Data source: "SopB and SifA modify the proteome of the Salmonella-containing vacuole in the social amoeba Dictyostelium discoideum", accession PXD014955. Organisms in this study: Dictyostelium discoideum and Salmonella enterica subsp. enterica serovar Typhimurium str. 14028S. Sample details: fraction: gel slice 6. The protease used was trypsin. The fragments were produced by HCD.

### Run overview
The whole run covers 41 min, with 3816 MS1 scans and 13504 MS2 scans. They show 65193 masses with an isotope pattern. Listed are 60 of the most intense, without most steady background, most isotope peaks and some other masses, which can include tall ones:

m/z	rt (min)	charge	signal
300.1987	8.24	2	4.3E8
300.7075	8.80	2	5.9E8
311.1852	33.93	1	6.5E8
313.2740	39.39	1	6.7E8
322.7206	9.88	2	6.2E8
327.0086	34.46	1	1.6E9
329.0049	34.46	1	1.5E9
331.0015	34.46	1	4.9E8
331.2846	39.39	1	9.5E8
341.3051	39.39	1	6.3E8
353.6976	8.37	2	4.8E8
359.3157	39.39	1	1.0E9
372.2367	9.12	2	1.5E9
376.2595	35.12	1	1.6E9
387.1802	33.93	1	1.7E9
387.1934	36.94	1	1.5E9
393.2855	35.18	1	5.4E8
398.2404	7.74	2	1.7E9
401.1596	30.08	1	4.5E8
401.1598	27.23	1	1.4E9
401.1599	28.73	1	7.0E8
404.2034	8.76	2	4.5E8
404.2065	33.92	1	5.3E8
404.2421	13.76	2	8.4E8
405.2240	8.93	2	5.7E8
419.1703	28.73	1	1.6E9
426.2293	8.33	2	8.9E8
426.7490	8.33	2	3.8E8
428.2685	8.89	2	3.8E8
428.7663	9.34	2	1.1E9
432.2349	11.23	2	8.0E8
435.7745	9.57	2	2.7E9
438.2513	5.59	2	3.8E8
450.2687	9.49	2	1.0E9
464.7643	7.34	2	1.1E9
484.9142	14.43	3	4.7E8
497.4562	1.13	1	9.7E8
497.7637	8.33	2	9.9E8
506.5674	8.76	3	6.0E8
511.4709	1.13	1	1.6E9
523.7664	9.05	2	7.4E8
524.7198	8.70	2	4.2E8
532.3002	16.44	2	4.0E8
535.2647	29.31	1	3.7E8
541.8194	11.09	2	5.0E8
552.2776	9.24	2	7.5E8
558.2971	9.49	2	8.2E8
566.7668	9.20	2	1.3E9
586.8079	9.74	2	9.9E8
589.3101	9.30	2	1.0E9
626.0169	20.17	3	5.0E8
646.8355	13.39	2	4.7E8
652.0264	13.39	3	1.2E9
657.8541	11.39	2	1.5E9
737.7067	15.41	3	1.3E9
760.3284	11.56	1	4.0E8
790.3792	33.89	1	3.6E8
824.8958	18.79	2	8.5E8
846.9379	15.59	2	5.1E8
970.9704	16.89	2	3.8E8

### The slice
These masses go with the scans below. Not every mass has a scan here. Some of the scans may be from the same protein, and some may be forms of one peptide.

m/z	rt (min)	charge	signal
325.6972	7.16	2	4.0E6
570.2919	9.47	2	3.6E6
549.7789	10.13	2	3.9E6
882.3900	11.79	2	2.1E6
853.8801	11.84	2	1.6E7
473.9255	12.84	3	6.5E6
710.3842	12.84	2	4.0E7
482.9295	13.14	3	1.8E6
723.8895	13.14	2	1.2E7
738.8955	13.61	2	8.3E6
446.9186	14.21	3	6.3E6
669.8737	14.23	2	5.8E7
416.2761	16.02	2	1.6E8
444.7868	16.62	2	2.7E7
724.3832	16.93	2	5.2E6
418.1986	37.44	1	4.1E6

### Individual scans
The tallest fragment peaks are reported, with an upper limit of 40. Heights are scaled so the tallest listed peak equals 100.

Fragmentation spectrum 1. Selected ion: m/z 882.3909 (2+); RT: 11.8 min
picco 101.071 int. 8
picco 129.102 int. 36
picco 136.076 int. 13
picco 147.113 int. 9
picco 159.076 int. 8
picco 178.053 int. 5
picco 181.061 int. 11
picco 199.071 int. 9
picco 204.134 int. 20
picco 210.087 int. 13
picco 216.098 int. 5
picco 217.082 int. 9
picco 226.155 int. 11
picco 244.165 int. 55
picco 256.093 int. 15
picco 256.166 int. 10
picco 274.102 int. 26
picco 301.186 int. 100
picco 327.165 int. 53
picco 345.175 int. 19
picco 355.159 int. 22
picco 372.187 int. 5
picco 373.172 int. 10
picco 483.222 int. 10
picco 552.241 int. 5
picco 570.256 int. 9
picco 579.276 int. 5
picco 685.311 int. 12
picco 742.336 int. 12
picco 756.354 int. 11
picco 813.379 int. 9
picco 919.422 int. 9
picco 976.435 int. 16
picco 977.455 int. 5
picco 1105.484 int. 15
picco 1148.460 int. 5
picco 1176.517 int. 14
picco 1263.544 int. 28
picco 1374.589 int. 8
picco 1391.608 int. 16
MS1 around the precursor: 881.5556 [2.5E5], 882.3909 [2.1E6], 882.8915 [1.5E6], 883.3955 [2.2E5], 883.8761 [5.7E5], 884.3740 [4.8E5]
Best match: ESGVQSAEYAYYD[Carbamidomethyl]PK, fair, 75%
From: Aspartate aminotransferase, cytoplasmic (aatB, Q54SF7), if the peptide is right
Peak identities: {"244.165": "y2", "129.102": "y1-H2O", "1263.544": "y10", "274.102": "b3", "355.159": "b4-H2O", "345.175": "a4", "976.435": "y7", "1391.608": "y11", "1105.484": "y8", "256.093": "b3-H2O", "1176.517": "y9", "136.076": "imm. Y", "742.336": "y5", "226.155": "y2-H2O", "373.172": "b4", "483.222": "b5-H2O", "570.256": "b6-H2O", "147.113": "y1", "813.379": "y6", "217.082": "b2", "199.071": "b2-H2O", "1374.589": "y11-NH3", "101.071": "imm. Q", "159.076": "int SA", "372.187": "int SGVQ", "216.098": "int QS", "579.276": "y4"}

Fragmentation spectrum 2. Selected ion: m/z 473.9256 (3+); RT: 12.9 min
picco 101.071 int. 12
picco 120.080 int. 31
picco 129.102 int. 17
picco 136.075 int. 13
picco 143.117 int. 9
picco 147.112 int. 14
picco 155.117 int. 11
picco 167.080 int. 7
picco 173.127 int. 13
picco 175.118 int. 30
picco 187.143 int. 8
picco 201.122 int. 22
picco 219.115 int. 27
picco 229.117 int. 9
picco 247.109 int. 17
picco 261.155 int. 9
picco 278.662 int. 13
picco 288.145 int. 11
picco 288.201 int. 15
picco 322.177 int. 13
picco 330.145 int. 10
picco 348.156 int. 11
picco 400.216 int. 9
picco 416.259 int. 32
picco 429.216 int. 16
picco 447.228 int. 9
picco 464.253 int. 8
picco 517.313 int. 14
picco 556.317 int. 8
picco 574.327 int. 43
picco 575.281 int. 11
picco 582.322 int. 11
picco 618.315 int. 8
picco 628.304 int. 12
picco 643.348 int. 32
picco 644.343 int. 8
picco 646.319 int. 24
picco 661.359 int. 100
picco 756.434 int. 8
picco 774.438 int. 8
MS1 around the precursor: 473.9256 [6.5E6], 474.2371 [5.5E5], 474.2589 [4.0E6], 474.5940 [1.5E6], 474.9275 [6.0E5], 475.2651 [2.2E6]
Best match: M[Oxidation]VTVQALSGTGALR, firm, 99%
From: Aspartate aminotransferase, cytoplasmic (aatB, Q54SF7)
Peak identities: {"661.359": "y7", "574.327": "y6", "416.259": "y4", "643.348": "y7-H2O", "175.118": "y1", "219.115": "a2", "646.319": "b6", "201.122": "int VT", "247.109": "b2", "429.216": "b4-H2O", "288.201": "y2", "278.662": "y6-H2O 2+", "173.127": "int VT-CO", "322.177": "y7-H2O 2+", "628.304": "b6-H2O", "101.071": "imm. Q", "575.281": "b5", "582.322": "b6-CH4SO", "348.156": "b3", "330.145": "b3-H2O", "447.228": "b4", "400.216": "int TVQA", "556.317": "y6-H2O", "756.434": "y8-H2O", "774.438": "y8"}

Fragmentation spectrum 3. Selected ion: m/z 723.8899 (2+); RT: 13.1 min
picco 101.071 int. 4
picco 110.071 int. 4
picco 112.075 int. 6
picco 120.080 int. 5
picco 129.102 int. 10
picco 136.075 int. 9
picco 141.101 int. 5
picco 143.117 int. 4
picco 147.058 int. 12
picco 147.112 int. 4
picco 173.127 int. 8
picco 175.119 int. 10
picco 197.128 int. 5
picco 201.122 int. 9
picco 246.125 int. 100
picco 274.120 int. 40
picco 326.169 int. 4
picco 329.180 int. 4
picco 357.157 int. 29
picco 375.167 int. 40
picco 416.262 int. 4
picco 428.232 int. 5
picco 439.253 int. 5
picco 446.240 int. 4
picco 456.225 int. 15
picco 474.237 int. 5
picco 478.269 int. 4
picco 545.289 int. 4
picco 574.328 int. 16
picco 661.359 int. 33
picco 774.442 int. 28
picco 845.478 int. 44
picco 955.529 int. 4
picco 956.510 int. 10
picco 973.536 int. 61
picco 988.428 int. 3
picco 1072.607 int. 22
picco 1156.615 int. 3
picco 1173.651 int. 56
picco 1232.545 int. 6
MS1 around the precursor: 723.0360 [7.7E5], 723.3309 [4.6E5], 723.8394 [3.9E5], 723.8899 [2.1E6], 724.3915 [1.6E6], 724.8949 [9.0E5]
Relative to scan 2, the neutral mass is about 27.01 Da heavier. The peaks in common include that scan's y1, y4, y6, y7 and y8. Shifted by that mass: that scan's b2 to 274.120, b3 to 375.167, b4 to 474.237.
Best match: [Carbamyl]-MVTVQALSGTGALR, good, 85%
From: Aspartate aminotransferase, cytoplasmic (aatB, Q54SF7)
Peak identities: {"246.125": "a2", "973.536": "y10", "1173.651": "y12", "845.478": "y9", "274.120": "b2", "375.167": "b3", "661.359": "y7", "357.157": "b3-H2O", "774.442": "y8", "1072.607": "y11", "574.328": "y6", "456.225": "b4-H2O", "147.058": "a1", "956.510": "y10-NH3", "175.119": "y1", "201.122": "int VT", "173.127": "int VT-CO", "474.237": "b4", "955.529": "y10-H2O", "329.180": "int TVQ", "478.269": "y10-H2O 2+", "416.262": "y4", "446.240": "a4", "101.071": "imm. Q", "1156.615": "y12-NH3"}

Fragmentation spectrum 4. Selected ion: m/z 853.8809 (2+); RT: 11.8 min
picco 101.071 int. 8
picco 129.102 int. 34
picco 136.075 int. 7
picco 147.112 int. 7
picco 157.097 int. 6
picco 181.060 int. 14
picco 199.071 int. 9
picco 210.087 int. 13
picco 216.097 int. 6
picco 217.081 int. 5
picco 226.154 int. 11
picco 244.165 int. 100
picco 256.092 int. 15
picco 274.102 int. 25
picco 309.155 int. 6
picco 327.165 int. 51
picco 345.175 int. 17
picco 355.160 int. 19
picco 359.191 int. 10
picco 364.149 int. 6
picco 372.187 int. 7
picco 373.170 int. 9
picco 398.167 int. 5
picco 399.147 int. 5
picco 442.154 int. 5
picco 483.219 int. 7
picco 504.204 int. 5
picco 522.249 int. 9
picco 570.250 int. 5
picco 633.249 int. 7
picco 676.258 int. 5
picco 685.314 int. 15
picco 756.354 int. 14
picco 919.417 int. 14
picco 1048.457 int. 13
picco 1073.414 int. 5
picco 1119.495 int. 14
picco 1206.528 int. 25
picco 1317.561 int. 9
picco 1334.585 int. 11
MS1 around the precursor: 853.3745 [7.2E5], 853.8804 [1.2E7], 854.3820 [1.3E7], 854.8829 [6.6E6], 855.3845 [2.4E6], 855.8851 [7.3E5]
Best match: ESGVQSAEYAYYDPK, firm, 99%
From: Aspartate aminotransferase, cytoplasmic (aatB, Q54SF7)
Peak identities: {"244.165": "y2", "129.102": "y1-H2O", "274.102": "b3", "1206.528": "y10", "355.160": "b4-H2O", "345.175": "a4", "685.314": "y5", "256.092": "b3-H2O", "919.417": "y7", "1119.495": "y9", "756.354": "y6", "1048.457": "y8", "226.154": "y2-H2O", "1334.585": "y11", "359.191": "y3", "199.071": "b2-H2O", "373.170": "b4", "1317.561": "y11-NH3", "522.249": "y4", "101.071": "imm. Q", "147.112": "y1", "136.075": "imm. Y", "372.187": "int SGVQ", "483.219": "b5-H2O", "364.149": "int AEY", "157.097": "int GV", "216.097": "int QS", "217.081": "b2", "570.250": "b6-H2O", "398.167": "int YAY"}

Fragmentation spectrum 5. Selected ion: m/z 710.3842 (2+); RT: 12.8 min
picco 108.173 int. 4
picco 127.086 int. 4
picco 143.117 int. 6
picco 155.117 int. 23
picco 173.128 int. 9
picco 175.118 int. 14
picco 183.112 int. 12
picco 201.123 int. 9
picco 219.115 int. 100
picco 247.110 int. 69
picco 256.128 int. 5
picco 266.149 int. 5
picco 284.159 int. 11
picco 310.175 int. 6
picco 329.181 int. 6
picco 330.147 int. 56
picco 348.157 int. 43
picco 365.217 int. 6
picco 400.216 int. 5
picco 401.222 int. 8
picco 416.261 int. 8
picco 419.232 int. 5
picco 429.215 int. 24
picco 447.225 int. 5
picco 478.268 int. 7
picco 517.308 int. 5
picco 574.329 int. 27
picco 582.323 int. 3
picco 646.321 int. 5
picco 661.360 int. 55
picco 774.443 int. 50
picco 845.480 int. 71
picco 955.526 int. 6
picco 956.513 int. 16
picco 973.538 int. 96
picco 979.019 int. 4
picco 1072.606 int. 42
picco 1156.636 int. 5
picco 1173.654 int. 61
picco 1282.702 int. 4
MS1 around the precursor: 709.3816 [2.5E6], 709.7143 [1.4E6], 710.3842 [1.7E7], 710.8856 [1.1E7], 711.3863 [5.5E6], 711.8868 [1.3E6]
Same neutral mass as scan 2, at another charge and at about the same time. Recurring here: that scan's b3, b4, b6, y1, y4, y6, y7 and y8.
Best match: M[Oxidation]VTVQALSGTGALR, firm, 99%
From: Aspartate aminotransferase, cytoplasmic (aatB, Q54SF7)
Peak identities: {"219.115": "a2", "973.538": "y10", "845.480": "y9", "247.110": "b2", "1173.654": "y12", "330.147": "b3-H2O", "661.360": "y7", "774.443": "y8", "348.157": "b3", "1072.606": "y11", "574.329": "y6", "429.215": "b4-H2O", "956.513": "y10-NH3", "175.118": "y1", "183.112": "b2-CH4SO", "284.159": "b3-CH4SO", "201.123": "int VT", "173.128": "int VT-CO", "416.261": "y4", "478.268": "y10-H2O 2+", "955.526": "y10-H2O", "329.181": "int TVQ", "447.225": "b4", "419.232": "a4", "646.321": "b6", "1156.636": "y12-NH3", "517.308": "y5", "400.216": "int TVQA", "582.323": "b6-CH4SO"}

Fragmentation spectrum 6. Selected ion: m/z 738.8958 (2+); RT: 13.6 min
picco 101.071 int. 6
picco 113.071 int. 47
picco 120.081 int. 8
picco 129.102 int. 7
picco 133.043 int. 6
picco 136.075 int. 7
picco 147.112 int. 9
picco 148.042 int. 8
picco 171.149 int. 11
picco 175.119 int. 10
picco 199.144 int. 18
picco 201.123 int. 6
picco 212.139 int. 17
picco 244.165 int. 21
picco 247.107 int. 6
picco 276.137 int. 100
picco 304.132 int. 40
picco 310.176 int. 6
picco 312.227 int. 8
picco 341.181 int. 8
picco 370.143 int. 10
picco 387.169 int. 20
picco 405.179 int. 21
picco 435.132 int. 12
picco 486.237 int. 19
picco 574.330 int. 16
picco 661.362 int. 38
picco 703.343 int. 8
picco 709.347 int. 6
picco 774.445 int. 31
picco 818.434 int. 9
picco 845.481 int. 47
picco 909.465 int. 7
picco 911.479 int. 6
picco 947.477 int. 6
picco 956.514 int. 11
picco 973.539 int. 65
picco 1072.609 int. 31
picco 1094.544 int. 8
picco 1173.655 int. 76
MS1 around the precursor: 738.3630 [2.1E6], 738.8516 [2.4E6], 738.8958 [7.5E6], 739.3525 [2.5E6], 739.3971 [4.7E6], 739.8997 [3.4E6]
Compared with scan 2, the neutral mass is about 57.02 Da heavier. Shared peaks include that scan's y1, y6, y7 and y8. Moved by the same mass: that scan's b2 to 304.132, b3 to 405.179, b6 to 703.343.
Best match: [Carbamidomethyl]-M[Oxidation]VTVQALSGTGALR, tentative, 55%
From: Aspartate aminotransferase, cytoplasmic (aatB, Q54SF7), if the peptide is right
Peak identities: {"276.137": "a2", "1173.655": "y12", "973.539": "y10", "845.481": "y9", "304.132": "b2", "661.362": "y7", "774.445": "y8", "1072.609": "y11", "405.179": "b3", "387.169": "b3-H2O", "486.237": "b4-H2O", "574.330": "y6", "956.514": "y10-NH3", "175.119": "y1", "703.343": "b6", "341.181": "b3-CH4SO", "201.123": "int VT", "101.071": "imm. Q"}

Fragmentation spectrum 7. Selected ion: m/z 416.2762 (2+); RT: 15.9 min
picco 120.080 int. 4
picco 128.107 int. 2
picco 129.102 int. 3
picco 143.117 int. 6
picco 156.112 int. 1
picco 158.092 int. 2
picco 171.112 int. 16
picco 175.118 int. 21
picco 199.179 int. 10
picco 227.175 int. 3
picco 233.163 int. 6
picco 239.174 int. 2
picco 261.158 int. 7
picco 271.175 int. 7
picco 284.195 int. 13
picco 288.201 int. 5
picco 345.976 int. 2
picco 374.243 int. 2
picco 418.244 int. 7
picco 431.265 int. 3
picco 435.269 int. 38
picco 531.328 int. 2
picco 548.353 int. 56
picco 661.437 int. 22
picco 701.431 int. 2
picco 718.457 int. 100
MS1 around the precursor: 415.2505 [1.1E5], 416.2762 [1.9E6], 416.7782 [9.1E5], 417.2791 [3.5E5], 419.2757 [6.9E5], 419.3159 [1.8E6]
Best match: IGIIFIR, firm, 99%
From: Aspartate aminotransferase, cytoplasmic (aatB, Q54SF7)
Peak identities: {"718.457": "y6", "548.353": "y4", "435.269": "y3", "661.437": "y5", "175.118": "y1", "171.112": "b2", "284.195": "b3", "199.179": "int II-CO", "271.175": "y2-NH3", "418.244": "y3-NH3", "261.158": "int IF", "143.117": "a2", "233.163": "int IF-CO", "288.201": "y2", "120.080": "imm. F", "227.175": "int II", "431.265": "int GIIF", "158.092": "y1-NH3", "531.328": "y4-NH3", "701.431": "y6-NH3", "374.243": "int IIF"}

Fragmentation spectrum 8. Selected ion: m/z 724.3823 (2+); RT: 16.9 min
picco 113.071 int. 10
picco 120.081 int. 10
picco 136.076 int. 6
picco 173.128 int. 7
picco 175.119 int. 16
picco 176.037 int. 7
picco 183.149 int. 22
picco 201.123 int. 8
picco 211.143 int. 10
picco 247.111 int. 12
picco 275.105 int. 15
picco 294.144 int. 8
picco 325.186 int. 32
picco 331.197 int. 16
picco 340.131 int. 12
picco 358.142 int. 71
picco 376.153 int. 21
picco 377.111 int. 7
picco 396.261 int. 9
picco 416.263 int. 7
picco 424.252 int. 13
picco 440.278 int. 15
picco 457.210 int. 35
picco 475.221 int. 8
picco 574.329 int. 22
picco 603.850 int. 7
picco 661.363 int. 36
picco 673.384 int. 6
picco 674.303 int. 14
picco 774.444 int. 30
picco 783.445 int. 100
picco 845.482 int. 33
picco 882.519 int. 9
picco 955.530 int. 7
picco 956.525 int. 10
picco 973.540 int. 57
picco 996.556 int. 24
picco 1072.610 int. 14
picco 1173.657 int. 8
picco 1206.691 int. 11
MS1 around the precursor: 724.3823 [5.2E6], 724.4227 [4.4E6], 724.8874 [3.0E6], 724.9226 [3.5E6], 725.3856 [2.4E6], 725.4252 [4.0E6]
Compared with scan 2, this peptide measures about 28.00 Da heavier. The peaks in common include that scan's y1, y4, y6, y7 and y8. Shifted by that mass: scan 2's b2 to 275.105, b3 to 376.153, b4 to 475.221.
Best match: [Formyl]-M[Oxidation]VTVQALSGTGALR, good, 90%
From: Aspartate aminotransferase, cytoplasmic (aatB, Q54SF7)
Peak identities: {"358.142": "b3-H2O", "973.540": "y10", "661.363": "y7", "457.210": "b4-H2O", "845.482": "y9", "774.444": "y8", "574.329": "y6", "376.153": "b3", "175.119": "y1", "275.105": "b2", "1072.610": "y11", "247.111": "a2", "1173.657": "y12", "201.123": "int VT", "475.221": "b4", "173.128": "int VT-CO", "176.037": "b1", "416.263": "y4", "955.530": "y10-H2O"}

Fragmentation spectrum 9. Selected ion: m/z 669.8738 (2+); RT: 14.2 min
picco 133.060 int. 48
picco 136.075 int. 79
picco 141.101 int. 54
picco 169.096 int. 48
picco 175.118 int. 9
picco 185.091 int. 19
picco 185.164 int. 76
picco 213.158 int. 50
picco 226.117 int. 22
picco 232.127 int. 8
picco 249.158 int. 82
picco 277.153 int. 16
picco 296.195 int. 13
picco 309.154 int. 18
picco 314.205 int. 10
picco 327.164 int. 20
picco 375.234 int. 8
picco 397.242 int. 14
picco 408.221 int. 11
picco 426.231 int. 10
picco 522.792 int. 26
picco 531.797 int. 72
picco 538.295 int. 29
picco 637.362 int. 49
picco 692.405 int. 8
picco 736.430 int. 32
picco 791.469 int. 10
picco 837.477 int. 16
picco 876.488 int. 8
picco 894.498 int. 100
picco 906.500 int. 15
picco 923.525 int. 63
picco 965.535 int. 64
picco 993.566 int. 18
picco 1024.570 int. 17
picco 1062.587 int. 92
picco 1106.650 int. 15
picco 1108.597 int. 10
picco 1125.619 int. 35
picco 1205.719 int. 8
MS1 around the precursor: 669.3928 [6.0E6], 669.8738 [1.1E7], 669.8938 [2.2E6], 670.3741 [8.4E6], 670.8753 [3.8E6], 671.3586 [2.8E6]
Best match: YLPAGTVVYISR, firm, 99%
From: Aspartate aminotransferase, cytoplasmic (aatB, Q54SF7)
Peak identities: {"894.498": "y8", "1062.587": "y10", "249.158": "a2", "136.075": "imm. Y", "531.797": "y10 2+", "965.535": "y9", "141.101": "int PA-CO", "637.362": "y5", "169.096": "int PA", "736.430": "y6", "538.295": "y4", "522.792": "y10-H2O 2+", "226.117": "int PAG", "327.164": "int PAGT", "277.153": "b2", "837.477": "y7", "426.231": "int PAGTV", "175.118": "y1", "876.488": "y8-H2O", "375.234": "y3"}

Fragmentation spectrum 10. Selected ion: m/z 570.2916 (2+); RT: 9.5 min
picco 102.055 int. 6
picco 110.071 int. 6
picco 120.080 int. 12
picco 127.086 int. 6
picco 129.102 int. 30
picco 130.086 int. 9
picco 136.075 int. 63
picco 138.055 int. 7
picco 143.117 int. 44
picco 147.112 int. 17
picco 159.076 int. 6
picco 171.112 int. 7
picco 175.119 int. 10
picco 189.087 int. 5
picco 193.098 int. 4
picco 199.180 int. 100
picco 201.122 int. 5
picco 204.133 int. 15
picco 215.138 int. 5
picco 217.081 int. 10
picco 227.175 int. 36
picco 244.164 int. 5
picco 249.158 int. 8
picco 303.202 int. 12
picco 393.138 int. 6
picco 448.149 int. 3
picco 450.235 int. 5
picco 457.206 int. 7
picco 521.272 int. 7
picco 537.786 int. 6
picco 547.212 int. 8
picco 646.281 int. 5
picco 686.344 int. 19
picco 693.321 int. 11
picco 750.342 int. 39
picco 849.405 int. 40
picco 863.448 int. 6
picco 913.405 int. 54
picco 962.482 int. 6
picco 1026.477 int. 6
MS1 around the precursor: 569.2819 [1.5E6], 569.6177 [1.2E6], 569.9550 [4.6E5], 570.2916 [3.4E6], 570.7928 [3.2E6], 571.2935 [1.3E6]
Best match: LLYGD[Carbamidomethyl]AM[Oxidation]VGK, good, 90%
From: Aspartate aminotransferase, cytoplasmic (aatB, Q54SF7)
Peak identities: {"199.180": "a2", "136.075": "imm. Y", "913.405": "y8", "849.405": "y8-CH4SO", "750.342": "y7", "227.175": "b2", "129.102": "y1-H2O", "686.344": "y7-CH4SO", "147.112": "y1", "204.133": "y2", "303.202": "y3", "693.321": "y6", "130.086": "y1-NH3", "457.206": "y8 2+", "521.272": "y5", "393.138": "int YGD[Carbamidomethyl]", "450.235": "y4", "448.149": "int GD[Carbamidomethyl]AM[Oxidation]"}

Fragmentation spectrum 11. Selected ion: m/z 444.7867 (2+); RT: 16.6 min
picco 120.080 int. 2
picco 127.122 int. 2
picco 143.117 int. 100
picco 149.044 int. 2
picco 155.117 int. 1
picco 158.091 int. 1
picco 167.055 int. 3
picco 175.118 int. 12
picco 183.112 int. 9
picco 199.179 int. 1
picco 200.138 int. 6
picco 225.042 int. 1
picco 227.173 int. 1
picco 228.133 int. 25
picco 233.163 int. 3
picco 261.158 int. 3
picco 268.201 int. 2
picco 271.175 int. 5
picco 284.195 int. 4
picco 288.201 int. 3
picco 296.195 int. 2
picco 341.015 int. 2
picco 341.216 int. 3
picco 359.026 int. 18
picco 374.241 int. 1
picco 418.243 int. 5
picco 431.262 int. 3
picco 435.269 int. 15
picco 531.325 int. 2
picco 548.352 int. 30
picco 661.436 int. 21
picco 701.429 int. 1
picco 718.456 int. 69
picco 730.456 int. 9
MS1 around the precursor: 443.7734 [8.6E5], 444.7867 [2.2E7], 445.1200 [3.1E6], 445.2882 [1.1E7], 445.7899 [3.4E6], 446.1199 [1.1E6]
Relative to scan 7, the neutral mass is about 57.02 Da heavier. Recurring here: scan 7's y1, y2, y3, y4, y5 and y6. Moved by the same mass: scan 7's b2 to 228.133, b3 to 341.216.
Best match: [Carbamidomethyl]-IGIIFIR, good, 85%
From: Aspartate aminotransferase, cytoplasmic (aatB, Q54SF7)
Peak identities: {"143.117": "a1", "718.456": "y6", "548.352": "y4", "228.133": "b2", "661.436": "y5", "435.269": "y3", "175.118": "y1", "200.138": "a2", "418.243": "y3-NH3", "271.175": "y2-NH3", "284.195": "int GII", "288.201": "y2", "261.158": "int IF", "233.163": "int IF-CO", "341.216": "b3", "431.262": "int GIIF", "120.080": "imm. F", "531.325": "y4-NH3", "199.179": "int II-CO", "158.091": "y1-NH3", "374.241": "int IIF", "701.429": "y6-NH3", "227.173": "int II"}

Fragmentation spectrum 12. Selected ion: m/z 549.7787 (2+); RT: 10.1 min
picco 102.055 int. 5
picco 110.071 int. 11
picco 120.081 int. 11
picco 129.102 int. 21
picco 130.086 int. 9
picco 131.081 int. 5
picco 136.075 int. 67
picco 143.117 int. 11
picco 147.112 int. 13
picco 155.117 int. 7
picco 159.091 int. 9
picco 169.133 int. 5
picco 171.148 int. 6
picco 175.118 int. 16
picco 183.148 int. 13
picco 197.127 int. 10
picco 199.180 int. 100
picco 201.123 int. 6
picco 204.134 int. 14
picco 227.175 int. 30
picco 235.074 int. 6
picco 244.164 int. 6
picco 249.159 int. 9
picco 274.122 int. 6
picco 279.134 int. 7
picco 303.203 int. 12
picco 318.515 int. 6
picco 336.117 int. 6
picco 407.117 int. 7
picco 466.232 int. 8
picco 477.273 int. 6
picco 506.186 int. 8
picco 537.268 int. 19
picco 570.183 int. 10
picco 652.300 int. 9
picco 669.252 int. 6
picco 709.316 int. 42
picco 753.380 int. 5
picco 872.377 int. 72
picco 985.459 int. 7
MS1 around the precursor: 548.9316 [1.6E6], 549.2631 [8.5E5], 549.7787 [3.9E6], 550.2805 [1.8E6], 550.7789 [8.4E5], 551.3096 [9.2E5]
Compared with scan 10, the neutral mass is about 41.03 Da lighter. The peaks in common include that scan's b2, y1, y2 and y3. Shifted by that mass: that scan's y6 to 652.300, y7 to 709.316, y8 to 872.377.
Best match: LLYGDAM[Dioxidation]VGK, good, 90%
From: Aspartate aminotransferase, cytoplasmic (aatB, Q54SF7)
Peak identities: {"199.180": "a2", "872.377": "y8", "136.075": "imm. Y", "709.316": "y7", "227.175": "b2", "129.102": "y1-H2O", "537.268": "y5", "204.134": "y2", "147.112": "y1", "303.203": "y3", "652.300": "y6", "130.086": "y1-NH3", "466.232": "y4", "985.459": "y9", "235.074": "int AM[Dioxidation]", "336.117": "int YGD"}

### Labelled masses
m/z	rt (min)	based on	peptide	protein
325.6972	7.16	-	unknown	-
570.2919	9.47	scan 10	LLYGD[Carbamidomethyl]AM[Oxidation]VGK	aatB
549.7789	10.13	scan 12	LLYGDAM[Dioxidation]VGK	aatB
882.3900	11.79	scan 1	ESGVQSAEYAYYD[Carbamidomethyl]PK (uncertain)	aatB, if the peptide is right
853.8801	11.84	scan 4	ESGVQSAEYAYYDPK	aatB
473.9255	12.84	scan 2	M[Oxidation]VTVQALSGTGALR	aatB
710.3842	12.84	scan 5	M[Oxidation]VTVQALSGTGALR	aatB
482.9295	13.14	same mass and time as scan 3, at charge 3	[Carbamyl]-MVTVQALSGTGALR	aatB
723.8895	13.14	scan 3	[Carbamyl]-MVTVQALSGTGALR	aatB
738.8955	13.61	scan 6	[Carbamidomethyl]-M[Oxidation]VTVQALSGTGALR (uncertain)	aatB, if the peptide is right
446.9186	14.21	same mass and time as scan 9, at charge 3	YLPAGTVVYISR	aatB
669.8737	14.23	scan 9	YLPAGTVVYISR	aatB
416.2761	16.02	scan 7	IGIIFIR	aatB
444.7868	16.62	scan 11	[Carbamidomethyl]-IGIIFIR	aatB
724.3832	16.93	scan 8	[Formyl]-M[Oxidation]VTVQALSGTGALR	aatB
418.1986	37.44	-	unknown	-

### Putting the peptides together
- Scans 2, 3, 4, 5, 7, 8, 9, 10, 11 and 12: 5 peptides of Aspartate aminotransferase, cytoplasmic (aatB, Q54SF7). These scans cover residues 118-127, 131-151, 153-164 and 176-190 of its 438 residues. Scans 1 and 6 may belong here too.